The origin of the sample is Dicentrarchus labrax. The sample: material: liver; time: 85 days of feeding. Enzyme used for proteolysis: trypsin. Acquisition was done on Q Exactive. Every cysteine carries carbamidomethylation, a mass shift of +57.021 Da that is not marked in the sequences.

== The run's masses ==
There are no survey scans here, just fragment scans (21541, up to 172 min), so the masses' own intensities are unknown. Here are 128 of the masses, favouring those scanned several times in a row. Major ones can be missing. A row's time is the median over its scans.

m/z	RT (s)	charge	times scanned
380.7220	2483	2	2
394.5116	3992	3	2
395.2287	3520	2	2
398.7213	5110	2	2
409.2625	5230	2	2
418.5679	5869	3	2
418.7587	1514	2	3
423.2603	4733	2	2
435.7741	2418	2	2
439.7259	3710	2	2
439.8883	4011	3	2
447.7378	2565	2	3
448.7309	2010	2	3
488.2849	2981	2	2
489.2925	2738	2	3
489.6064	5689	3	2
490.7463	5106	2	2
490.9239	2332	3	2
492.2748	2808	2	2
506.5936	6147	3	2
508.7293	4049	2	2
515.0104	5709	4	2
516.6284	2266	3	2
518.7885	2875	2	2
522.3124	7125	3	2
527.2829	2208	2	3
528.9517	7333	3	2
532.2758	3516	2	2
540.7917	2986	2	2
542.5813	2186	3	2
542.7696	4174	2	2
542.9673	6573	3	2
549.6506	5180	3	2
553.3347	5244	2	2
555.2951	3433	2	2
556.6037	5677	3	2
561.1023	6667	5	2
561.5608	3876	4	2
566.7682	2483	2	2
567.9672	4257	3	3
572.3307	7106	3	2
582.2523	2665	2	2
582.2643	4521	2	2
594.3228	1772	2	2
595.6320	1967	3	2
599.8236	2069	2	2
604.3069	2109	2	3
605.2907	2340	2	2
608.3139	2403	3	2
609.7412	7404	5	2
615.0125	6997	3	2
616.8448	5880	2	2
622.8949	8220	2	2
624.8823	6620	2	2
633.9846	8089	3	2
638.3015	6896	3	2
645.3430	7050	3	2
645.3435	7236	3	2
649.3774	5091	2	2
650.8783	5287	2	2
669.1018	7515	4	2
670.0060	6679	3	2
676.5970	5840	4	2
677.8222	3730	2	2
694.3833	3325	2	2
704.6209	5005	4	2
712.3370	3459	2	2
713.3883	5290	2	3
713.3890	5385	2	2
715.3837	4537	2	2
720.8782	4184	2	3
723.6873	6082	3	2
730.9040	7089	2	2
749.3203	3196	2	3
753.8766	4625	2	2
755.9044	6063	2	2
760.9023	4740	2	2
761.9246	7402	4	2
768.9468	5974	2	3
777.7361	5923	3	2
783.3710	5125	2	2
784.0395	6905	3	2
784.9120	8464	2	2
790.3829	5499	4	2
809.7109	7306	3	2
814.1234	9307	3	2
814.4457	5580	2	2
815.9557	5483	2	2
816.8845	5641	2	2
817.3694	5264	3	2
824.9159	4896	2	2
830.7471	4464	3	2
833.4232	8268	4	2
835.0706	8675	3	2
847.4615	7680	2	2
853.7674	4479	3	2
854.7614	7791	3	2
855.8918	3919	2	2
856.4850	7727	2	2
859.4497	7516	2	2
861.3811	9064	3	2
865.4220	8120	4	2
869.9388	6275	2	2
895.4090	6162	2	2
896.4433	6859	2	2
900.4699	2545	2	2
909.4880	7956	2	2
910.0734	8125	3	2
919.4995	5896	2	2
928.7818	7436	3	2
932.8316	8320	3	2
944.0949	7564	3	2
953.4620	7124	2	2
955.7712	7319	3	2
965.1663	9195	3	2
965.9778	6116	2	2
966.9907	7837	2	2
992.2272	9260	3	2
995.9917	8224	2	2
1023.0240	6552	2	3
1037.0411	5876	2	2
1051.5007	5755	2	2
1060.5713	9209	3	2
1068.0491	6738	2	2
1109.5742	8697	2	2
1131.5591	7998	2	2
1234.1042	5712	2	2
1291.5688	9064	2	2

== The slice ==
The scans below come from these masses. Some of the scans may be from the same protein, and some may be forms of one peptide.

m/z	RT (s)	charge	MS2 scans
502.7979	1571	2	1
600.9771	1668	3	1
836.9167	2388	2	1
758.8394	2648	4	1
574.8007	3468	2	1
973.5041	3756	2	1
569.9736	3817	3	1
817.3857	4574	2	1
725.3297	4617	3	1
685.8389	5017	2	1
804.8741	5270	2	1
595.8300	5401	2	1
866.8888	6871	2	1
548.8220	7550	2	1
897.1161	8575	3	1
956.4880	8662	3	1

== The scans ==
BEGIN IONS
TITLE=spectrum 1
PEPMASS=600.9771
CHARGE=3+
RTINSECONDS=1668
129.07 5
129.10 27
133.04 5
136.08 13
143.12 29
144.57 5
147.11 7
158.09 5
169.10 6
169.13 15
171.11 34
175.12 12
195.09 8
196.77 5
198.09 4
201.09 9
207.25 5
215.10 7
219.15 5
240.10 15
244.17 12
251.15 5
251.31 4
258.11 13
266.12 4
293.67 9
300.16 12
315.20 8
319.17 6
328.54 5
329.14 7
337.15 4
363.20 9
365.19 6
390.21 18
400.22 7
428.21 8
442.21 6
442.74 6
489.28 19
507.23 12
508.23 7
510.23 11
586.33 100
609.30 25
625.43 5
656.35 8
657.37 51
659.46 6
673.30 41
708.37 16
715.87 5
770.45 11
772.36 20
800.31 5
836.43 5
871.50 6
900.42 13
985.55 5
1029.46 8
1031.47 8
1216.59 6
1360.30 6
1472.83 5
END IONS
Candidates:
* KYNIHCNTIAPVAGSR	0.99
From: Peroxisomal multifunctional enzyme type 2 (hsd17b4, A0A8C4I4R0)
Explained peaks: [(175.12, "y1"), (319.17, "y3"), (390.21, "y4"), (489.28, "y5"), (586.33, "y6"), (293.67, "y6++"), (657.37, "y7"), (770.45, "y8"), (871.50, "y9"), (985.55, "y10"), (656.35, "b5"), (1031.47, "b8"), (158.09, "y1-NH3"), (507.23, "b8-H2O++"), (365.19, "int. NIH"), (400.22, "int. NTIA"), (133.04, "immonium C(cam)"), (136.08, "immonium Y")]
Likely interfering peptide: VAEQVYM(+15.99)STR (2+, m/z 600.29): b2 171.11, b3 300.16, y3 363.20, b4 428.21, y4 510.23, y5 673.30, y6 772.36, y7 900.42, y8 1029.46

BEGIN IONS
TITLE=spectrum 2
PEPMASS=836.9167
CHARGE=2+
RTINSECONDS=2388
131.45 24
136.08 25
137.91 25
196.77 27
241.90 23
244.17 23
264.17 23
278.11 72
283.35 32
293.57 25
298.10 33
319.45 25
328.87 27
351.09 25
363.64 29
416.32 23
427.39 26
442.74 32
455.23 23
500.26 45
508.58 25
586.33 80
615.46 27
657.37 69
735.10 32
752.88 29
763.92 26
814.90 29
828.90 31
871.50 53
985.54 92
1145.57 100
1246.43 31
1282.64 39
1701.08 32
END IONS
Relative to scan 1, this peptide measures about 128.09 Da lighter. Recurring here: that scan's y6, y7, y9 and y10.
Candidates:
* YNIHCNTIAPVAGSR	0.99
From: Peroxisomal multifunctional enzyme type 2 (hsd17b4, A0A8C4I4R0)
Explained peaks: [(586.33, "y6"), (657.37, "y7"), (871.50, "y9"), (985.54, "y10"), (1145.57, "y11"), (1282.64, "y12"), (278.11, "b2"), (298.10, "int. HC"), (136.08, "immonium Y")]

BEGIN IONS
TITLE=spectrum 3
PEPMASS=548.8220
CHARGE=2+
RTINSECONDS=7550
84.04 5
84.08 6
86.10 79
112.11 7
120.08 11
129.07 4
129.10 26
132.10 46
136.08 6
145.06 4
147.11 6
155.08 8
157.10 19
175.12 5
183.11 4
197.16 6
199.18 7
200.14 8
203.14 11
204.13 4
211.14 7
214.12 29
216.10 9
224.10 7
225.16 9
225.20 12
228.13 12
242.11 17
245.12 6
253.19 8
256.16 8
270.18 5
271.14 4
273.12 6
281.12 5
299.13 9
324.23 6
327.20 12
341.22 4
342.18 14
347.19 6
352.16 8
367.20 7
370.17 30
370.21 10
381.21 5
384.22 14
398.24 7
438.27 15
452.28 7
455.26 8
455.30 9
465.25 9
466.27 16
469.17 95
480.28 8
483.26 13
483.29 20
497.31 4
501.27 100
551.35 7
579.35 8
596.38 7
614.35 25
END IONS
Candidates: no reliable match

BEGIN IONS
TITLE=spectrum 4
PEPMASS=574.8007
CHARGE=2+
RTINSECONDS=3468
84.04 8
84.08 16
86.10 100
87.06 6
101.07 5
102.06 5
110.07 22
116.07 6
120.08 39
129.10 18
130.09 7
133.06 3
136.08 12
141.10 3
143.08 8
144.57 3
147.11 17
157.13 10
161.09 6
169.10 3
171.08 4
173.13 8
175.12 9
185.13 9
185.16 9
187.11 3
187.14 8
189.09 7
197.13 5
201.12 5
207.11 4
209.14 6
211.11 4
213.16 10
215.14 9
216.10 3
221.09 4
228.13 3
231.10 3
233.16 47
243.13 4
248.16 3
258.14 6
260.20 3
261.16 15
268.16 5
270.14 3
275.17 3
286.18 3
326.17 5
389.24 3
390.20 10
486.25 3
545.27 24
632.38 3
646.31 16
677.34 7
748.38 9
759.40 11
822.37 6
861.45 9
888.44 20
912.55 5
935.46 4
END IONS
Candidates:
* FIEITPGSER	0.99
From: RNA binding motif protein 12 (cpne1, A0A8P4FXE2)
Explained peaks: [(175.12, "y1"), (545.27, "y5"), (646.31, "y6"), (759.40, "y7"), (888.44, "y8"), (261.16, "b2"), (390.20, "b3"), (233.16, "a2"), (187.14, "int. IT-CO"), (197.13, "int. IT-H2O"), (215.14, "int. IT"), (243.13, "int. IE"), (84.04, "immonium E-H2O"), (86.10, "immonium L/I"), (102.06, "immonium E"), (120.08, "immonium F")]

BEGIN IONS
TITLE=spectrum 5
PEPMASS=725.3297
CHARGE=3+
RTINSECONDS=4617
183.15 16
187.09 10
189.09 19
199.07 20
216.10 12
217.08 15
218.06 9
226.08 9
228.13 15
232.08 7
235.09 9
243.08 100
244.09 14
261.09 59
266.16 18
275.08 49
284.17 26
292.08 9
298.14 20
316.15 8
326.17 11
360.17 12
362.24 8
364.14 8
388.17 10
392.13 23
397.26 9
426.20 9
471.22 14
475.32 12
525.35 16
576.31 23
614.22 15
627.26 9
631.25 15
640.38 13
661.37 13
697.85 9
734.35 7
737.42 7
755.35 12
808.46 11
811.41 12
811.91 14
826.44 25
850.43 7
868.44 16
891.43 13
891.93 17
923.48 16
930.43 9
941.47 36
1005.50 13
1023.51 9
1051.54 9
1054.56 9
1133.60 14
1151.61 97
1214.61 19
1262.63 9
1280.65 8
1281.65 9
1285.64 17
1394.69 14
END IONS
Candidates: unidentified

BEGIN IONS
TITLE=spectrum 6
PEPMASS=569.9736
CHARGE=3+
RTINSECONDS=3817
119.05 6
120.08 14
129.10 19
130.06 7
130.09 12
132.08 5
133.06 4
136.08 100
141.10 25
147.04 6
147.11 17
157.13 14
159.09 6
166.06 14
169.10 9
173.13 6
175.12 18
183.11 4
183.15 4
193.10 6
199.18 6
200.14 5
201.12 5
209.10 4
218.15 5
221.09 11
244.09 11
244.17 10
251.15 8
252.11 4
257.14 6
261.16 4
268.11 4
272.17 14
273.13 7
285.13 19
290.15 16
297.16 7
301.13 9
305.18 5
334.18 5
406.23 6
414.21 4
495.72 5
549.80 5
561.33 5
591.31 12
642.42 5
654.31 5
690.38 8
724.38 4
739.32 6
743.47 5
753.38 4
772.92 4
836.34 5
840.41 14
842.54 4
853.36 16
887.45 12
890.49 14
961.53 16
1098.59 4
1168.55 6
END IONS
Candidates:
* YGLIYHASLVGQTSAK	0.99
From: Nucleolar protein 58 (nop58, A0A8C4H7H3)
Explained peaks: [(147.11, "y1"), (218.15, "y2"), (305.18, "y3"), (406.23, "y4"), (591.31, "y6"), (690.38, "y7"), (890.49, "y9"), (961.53, "y10"), (1098.59, "y11"), (549.80, "y11++"), (772.92, "y15++"), (221.09, "b2"), (334.18, "b3"), (129.10, "y1-H2O"), (130.09, "y1-NH3"), (200.14, "y2-H2O"), (201.12, "y2-NH3"), (887.45, "b8-H2O"), (193.10, "a2"), (414.21, "int. IYH"), (136.08, "immonium Y")]

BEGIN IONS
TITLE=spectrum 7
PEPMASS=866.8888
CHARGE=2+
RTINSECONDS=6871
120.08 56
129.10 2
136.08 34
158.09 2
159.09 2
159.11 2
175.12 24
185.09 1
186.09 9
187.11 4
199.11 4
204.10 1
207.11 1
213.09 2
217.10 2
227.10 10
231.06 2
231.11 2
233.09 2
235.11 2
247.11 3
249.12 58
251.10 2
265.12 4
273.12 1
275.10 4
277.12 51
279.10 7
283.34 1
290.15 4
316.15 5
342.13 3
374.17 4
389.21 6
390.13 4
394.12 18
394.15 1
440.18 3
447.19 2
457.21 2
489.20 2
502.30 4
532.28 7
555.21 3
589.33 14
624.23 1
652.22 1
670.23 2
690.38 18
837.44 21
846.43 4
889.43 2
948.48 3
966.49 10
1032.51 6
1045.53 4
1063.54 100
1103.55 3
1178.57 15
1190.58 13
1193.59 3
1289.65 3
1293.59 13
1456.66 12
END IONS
Candidates:
* FEYDDPEFTSLVDR	0.99
From: Cytochrome P450 2K1 (A0A8P4KGN5)
Explained peaks: [(175.12, "y1"), (290.15, "y2"), (389.21, "y3"), (502.30, "y4"), (589.33, "y5"), (690.38, "y6"), (837.44, "y7"), (966.49, "y8"), (1063.54, "y9"), (532.28, "y9++"), (1178.57, "y10"), (1293.59, "y11"), (1456.66, "y12"), (277.12, "b2"), (440.18, "b3"), (555.21, "b4"), (670.23, "b5"), (158.09, "y1-NH3"), (273.12, "y2-NH3"), (948.48, "y8-H2O"), (1045.53, "y9-H2O"), (652.22, "b5-H2O"), (249.12, "a2"), (185.09, "int. DP-CO"), (199.11, "int. PE-CO"), (213.09, "int. DP"), (227.10, "int. PE"), (231.06, "int. DD"), (251.10, "int. YD-CO"), (279.10, "int. YD"), (342.13, "int. DPE"), (374.17, "int. PEF"), (394.12, "int. YDD"), (489.20, "int. DPEF"), (120.08, "immonium F"), (136.08, "immonium Y")]

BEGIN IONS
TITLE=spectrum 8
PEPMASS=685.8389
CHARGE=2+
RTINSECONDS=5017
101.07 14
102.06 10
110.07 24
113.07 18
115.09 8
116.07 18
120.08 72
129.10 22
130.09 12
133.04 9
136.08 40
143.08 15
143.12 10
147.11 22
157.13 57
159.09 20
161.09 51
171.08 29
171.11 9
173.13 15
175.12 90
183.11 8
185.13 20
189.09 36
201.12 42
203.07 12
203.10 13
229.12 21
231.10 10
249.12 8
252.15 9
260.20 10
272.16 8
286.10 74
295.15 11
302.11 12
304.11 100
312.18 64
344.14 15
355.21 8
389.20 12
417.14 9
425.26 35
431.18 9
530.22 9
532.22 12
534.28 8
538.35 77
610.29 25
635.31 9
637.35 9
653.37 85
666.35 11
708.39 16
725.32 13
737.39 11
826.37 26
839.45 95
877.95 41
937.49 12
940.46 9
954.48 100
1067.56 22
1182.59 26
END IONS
Candidates:
* TSDLDWDLIHR	0.99
From: Peroxisomal multifunctional enzyme type 2 (hsd17b4, A0A8C4I4R0)
Explained peaks: [(175.12, "y1"), (312.18, "y2"), (425.26, "y3"), (538.35, "y4"), (653.37, "y5"), (839.45, "y6"), (954.48, "y7"), (1067.56, "y8"), (534.28, "y8++"), (1182.59, "y9"), (635.31, "y10++"), (189.09, "b2"), (304.11, "b3"), (532.22, "b5"), (295.15, "y2-NH3"), (171.08, "b2-H2O"), (286.10, "b3-H2O"), (161.09, "a2"), (201.12, "int. DL-CO"), (203.07, "int. SD"), (229.12, "int. DL"), (302.11, "int. DW"), (344.14, "int. DLD"), (417.14, "int. DWD"), (431.18, "int. SDLD"), (530.22, "int. DLDW"), (110.07, "immonium H"), (159.09, "immonium W")]

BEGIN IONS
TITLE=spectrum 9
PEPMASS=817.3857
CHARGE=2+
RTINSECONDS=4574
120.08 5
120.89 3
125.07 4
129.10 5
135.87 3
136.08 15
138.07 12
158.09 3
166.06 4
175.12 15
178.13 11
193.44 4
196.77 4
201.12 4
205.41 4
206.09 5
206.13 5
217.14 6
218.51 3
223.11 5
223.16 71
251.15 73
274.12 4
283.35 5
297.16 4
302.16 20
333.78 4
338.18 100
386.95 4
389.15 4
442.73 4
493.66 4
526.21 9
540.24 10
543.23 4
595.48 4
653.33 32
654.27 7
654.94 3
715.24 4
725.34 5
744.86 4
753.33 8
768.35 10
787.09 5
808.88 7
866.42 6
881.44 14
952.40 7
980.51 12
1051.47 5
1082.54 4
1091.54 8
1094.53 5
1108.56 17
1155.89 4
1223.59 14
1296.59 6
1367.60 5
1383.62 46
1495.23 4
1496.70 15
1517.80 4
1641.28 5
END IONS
Candidates:
* HLCDQVIDISDYR	0.99
From: Nucleolar protein 58 (nop58, A0A8C4H7H3)
Explained peaks: [(175.12, "y1"), (338.18, "y2"), (540.24, "y4"), (653.33, "y5"), (768.35, "y6"), (881.44, "y7"), (980.51, "y8"), (1108.56, "y9"), (1223.59, "y10"), (1383.62, "y11"), (1496.70, "y12"), (251.15, "b2"), (526.21, "b4"), (654.27, "b5"), (753.33, "b6"), (866.42, "b7"), (1094.53, "b9"), (1296.59, "b11"), (158.09, "y1-NH3"), (1091.54, "y9-NH3"), (223.16, "a2"), (725.34, "a6"), (808.88, "p-NH3++"), (201.12, "int. IS"), (274.12, "int. LC"), (389.15, "int. LCD"), (136.08, "immonium Y")]

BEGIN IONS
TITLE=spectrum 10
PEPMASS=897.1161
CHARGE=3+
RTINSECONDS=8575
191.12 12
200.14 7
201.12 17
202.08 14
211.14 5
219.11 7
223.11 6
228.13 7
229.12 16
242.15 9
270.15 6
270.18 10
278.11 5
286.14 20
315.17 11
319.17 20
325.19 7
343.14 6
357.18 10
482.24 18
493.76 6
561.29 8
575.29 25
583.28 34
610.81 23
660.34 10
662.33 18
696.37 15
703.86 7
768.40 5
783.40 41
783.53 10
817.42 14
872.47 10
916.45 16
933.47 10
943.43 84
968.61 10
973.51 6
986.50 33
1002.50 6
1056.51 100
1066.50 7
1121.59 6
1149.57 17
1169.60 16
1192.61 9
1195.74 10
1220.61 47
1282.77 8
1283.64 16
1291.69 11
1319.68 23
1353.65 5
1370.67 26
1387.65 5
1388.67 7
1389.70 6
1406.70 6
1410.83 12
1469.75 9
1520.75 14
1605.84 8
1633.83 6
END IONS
Candidates:
* AFDTARPINYAVSNIICSITYGSR	0.99
From: Cytochrome P450 2K1 (A0A8P4KGN5)
Explained peaks: [(319.17, "y3"), (482.24, "y4"), (583.28, "y5"), (696.37, "y6"), (783.40, "y7"), (943.43, "y8"), (1056.51, "y9"), (1169.60, "y10"), (1283.64, "y11"), (1370.67, "y12"), (1469.75, "y13"), (219.11, "b2"), (662.33, "b6"), (872.47, "b8"), (986.50, "b9"), (493.76, "b9++"), (1149.57, "b10"), (575.29, "b10++"), (1220.61, "b11"), (610.81, "b11++"), (1319.68, "b12"), (660.34, "b12++"), (1406.70, "b13"), (703.86, "b13++"), (1520.75, "b14"), (1633.83, "b15"), (817.42, "b15++"), (1353.65, "y12-NH3"), (191.12, "a2"), (1192.61, "a11"), (1291.69, "a12"), (1605.84, "a15"), (200.14, "int. IN-CO"), (201.12, "int. SI"), (202.08, "int. SN"), (211.14, "int. PI"), (228.13, "int. IN"), (278.11, "int. NY"), (315.17, "int. SNI"), (325.19, "int. PIN")]

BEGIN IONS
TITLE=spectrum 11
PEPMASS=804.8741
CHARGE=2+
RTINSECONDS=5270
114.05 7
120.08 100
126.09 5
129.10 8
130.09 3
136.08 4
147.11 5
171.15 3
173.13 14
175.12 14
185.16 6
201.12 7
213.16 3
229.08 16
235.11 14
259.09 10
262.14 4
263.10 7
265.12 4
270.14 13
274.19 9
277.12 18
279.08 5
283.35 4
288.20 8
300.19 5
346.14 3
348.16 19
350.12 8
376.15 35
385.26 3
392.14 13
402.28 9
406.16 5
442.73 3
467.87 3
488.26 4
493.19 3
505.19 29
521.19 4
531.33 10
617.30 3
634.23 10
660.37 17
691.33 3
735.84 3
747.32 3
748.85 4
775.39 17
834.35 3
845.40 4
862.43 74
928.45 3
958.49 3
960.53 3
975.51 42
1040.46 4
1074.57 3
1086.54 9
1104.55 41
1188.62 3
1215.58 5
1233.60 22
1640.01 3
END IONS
Candidates:
* (+42.01)-ADFEELSDEEKVR	0.99
From: F-actin-capping protein subunit alpha (CAPZA1, E6ZF12)
Explained peaks: [(175.12, "y1"), (274.19, "y2"), (402.28, "y3"), (531.33, "y4"), (660.37, "y5"), (775.39, "y6"), (862.43, "y7"), (975.51, "y8"), (488.26, "y8++"), (1104.55, "y9"), (1233.60, "y10"), (617.30, "y10++"), (114.05, "b1"), (229.08, "b2"), (376.15, "b3"), (505.19, "b4"), (634.23, "b5"), (747.32, "b6"), (834.35, "b7"), (385.26, "y3-NH3"), (845.40, "y7-NH3"), (958.49, "y8-NH3"), (1086.54, "y9-H2O"), (1215.58, "y10-H2O"), (348.16, "a3"), (173.13, "int. LS-CO"), (201.12, "int. LS"), (235.11, "int. DF-CO"), (259.09, "int. EE"), (263.10, "int. DF"), (277.12, "int. FE"), (392.14, "int. DFE"), (406.16, "int. FEE"), (521.19, "int. DFEE"), (120.08, "immonium F")]

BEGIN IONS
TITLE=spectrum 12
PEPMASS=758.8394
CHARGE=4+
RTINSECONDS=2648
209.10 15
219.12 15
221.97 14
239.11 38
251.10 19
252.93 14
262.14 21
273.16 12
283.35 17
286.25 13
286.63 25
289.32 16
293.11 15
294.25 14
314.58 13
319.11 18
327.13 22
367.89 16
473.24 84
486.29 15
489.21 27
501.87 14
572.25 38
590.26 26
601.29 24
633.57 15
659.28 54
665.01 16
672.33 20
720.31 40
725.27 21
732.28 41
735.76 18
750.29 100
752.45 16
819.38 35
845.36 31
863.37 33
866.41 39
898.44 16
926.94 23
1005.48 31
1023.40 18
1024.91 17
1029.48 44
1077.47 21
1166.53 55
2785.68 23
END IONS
Candidates:
* HTSYTCICGTGNNSSILHYGHAGAPNDK	0.90
From: Xaa-Pro dipeptidase (A0A8P4GGI4)
Explained peaks: [(262.14, "y2"), (473.24, "y4"), (601.29, "y6"), (672.33, "y7"), (866.41, "y9"), (1029.48, "y10"), (1166.53, "y11"), (1005.48, "y20++"), (239.11, "b2"), (489.21, "b4"), (590.26, "b5"), (750.29, "b6"), (863.37, "b7"), (1023.40, "b8"), (572.25, "b5-H2O"), (286.63, "b5-H2O++"), (732.28, "b6-H2O"), (845.36, "b7-H2O"), (209.10, "int. HA"), (251.10, "int. SY"), (319.11, "int. CGT"), (327.13, "int. PND")]

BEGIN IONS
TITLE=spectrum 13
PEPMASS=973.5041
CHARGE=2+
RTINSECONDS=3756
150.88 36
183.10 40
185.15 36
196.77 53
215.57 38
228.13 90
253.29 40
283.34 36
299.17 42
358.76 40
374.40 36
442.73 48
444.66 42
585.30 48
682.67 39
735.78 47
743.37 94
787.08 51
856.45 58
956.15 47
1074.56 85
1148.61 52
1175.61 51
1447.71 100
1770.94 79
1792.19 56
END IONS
Candidates:
* VQASLSANTFAITGHAETK	0.90
From: Transcription factor BTF3 (btf3l4, A0A8P4KBV4)
Explained peaks: [(585.30, "y5"), (743.37, "y7"), (856.45, "y8"), (1074.56, "y10"), (1175.61, "y11"), (1447.71, "y14"), (228.13, "b2"), (299.17, "b3")]

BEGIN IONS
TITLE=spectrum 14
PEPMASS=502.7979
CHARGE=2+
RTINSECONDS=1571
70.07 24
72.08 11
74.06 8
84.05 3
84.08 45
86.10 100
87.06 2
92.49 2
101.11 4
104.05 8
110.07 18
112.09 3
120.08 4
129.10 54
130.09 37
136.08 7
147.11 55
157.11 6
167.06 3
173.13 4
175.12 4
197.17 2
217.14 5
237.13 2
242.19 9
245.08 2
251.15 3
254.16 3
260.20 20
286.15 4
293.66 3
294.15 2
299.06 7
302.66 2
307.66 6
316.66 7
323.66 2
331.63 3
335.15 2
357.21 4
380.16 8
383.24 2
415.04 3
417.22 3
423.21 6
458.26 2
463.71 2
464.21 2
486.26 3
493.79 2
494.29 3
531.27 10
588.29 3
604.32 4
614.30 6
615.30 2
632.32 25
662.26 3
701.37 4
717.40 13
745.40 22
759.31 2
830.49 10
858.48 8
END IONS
Candidates:
* RPYNTLLK	0.99
From: Cytochrome P450 2K1 (A0A8P4KGN5)
Explained peaks: [(147.11, "y1"), (260.20, "y2"), (254.16, "b2"), (417.22, "b3"), (531.27, "b4"), (632.32, "b5"), (316.66, "b5++"), (745.40, "b6"), (858.48, "b7"), (129.10, "y1-H2O"), (130.09, "y1-NH3"), (242.19, "y2-H2O"), (237.13, "b2-NH3"), (614.30, "b5-H2O"), (307.66, "b5-H2O++"), (604.32, "a5"), (717.40, "a6"), (830.49, "a7"), (493.79, "p-H2O++"), (494.29, "p-NH3++"), (70.07, "immonium P"), (74.06, "immonium T"), (84.08, "immonium K-NH3"), (86.10, "immonium L/I"), (87.06, "immonium N"), (101.11, "immonium K"), (112.09, "immonium R-NH3"), (136.08, "immonium Y")]

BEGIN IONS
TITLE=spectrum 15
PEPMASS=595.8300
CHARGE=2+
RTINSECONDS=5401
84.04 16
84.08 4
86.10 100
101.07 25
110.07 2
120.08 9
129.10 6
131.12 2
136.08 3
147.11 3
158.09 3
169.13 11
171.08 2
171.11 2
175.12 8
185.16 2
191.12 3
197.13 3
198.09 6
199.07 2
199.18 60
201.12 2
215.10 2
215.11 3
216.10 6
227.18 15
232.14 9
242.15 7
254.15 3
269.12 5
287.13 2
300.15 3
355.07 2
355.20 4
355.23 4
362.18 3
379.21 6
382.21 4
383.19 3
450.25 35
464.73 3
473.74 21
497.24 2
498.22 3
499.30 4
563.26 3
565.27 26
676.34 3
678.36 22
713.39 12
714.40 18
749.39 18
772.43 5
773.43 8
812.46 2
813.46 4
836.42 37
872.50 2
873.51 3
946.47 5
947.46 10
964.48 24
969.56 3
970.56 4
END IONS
Candidates:
* LIQSALDAFGR	0.99
From: Peroxisomal multifunctional enzyme type 2 (hsd17b4, A0A8C4I4R0)
Explained peaks: [(175.12, "y1"), (232.14, "y2"), (379.21, "y3"), (450.25, "y4"), (565.27, "y5"), (678.36, "y6"), (749.39, "y7"), (836.42, "y8"), (964.48, "y9"), (227.18, "b2"), (355.23, "b3"), (158.09, "y1-NH3"), (215.11, "y2-NH3"), (362.18, "y3-NH3"), (946.47, "y9-H2O"), (947.46, "y9-NH3"), (473.74, "y9-H2O++"), (199.18, "a2"), (198.09, "int. QS-H2O"), (216.10, "int. QS"), (242.15, "int. IQ"), (269.12, "int. QSA-H2O"), (287.13, "int. QSA"), (300.15, "int. ALD"), (84.04, "immonium Q-NH3"), (86.10, "immonium L/I"), (101.07, "immonium Q"), (120.08, "immonium F")]

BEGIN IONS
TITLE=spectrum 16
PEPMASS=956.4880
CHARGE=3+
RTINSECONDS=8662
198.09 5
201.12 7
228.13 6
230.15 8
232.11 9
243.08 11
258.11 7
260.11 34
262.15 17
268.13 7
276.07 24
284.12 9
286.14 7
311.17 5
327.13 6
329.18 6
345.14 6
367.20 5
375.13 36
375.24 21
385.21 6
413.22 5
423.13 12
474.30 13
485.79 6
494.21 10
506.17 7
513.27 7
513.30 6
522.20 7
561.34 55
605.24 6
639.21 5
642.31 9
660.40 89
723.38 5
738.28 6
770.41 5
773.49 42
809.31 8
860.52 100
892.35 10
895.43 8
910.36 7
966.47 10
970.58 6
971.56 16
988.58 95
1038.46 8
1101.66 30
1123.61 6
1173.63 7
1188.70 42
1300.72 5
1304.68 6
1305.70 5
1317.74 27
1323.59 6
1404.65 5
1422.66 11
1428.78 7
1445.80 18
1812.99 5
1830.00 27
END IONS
Candidates:
* VCDFTDATKPSTVQESLQSIVSVLSR	0.99
From: Peroxisomal multifunctional enzyme type 2 (hsd17b4, A0A8C4I4R0)
Explained peaks: [(262.15, "y2"), (375.24, "y3"), (474.30, "y4"), (561.34, "y5"), (660.40, "y6"), (773.49, "y7"), (860.52, "y8"), (988.58, "y9"), (1101.66, "y10"), (1188.70, "y11"), (1317.74, "y12"), (1445.80, "y13"), (1830.00, "y17"), (1173.63, "y22++"), (1304.68, "y24++"), (260.11, "b2"), (375.13, "b3"), (522.20, "b4"), (738.28, "b6"), (809.31, "b7"), (910.36, "b8"), (1038.46, "b9"), (1323.59, "b12"), (1422.66, "b13"), (971.56, "y9-NH3"), (485.79, "y9-H2O++"), (1300.72, "y12-NH3"), (1428.78, "y13-NH3"), (605.24, "b5-H2O"), (892.35, "b8-H2O"), (1404.65, "b13-H2O"), (232.11, "a2"), (494.21, "a4"), (201.12, "int. TV"), (228.13, "int. VQ"), (230.15, "int. TK"), (258.11, "int. QE"), (268.13, "int. PST-H2O"), (276.07, "int. CD"), (286.14, "int. PST"), (311.17, "int. TVQ-H2O"), (327.13, "int. QES-H2O"), (329.18, "int. TVQ"), (345.14, "int. QES"), (385.21, "int. PSTV"), (423.13, "int. CDF"), (513.27, "int. PSTVQ"), (642.31, "int. PSTVQE")]

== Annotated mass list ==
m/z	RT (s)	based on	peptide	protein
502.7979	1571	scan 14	RPYNTLLK	Cytochrome P450 2K1 (A0A8P4KGN5)
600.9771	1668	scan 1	KYNIHCNTIAPVAGSR	hsd17b4
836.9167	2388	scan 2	YNIHCNTIAPVAGSR	hsd17b4
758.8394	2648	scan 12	HTSYTCICGTGNNSSILHYGHAGAPNDK	Xaa-Pro dipeptidase (A0A8P4GGI4)
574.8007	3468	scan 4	FIEITPGSER	cpne1
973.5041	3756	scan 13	VQASLSANTFAITGHAETK	btf3l4
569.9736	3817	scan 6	YGLIYHASLVGQTSAK	nop58
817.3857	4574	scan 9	HLCDQVIDISDYR	nop58
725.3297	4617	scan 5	unknown	-
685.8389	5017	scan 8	TSDLDWDLIHR	hsd17b4
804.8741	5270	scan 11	(+42.01)-ADFEELSDEEKVR	CAPZA1
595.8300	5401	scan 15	LIQSALDAFGR	hsd17b4
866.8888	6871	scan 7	FEYDDPEFTSLVDR	Cytochrome P450 2K1 (A0A8P4KGN5)
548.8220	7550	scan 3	unknown	-
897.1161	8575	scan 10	AFDTARPINYAVSNIICSITYGSR	Cytochrome P450 2K1 (A0A8P4KGN5)
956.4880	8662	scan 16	VCDFTDATKPSTVQESLQSIVSVLSR	hsd17b4

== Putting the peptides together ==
- Scans 1, 2, 8, 15 and 16: 5 peptides of Peroxisomal multifunctional enzyme type 2 (hsd17b4, A0A8C4I4R0). These scans cover residues 80-90, 109-119, 182-197 and 274-299 of its 734 residues.
- Scans 6 and 9: 2 peptides of Nucleolar protein 58 (nop58, A0A8C4H7H3). These scans cover residues 257-269 and 339-354 of its 540 residues.
- Scans 7, 10 and 14: 3 peptides of Cytochrome P450 2K1 (A0A8P4KGN5). These scans cover residues 62-69 and 176-213 of its 317 residues.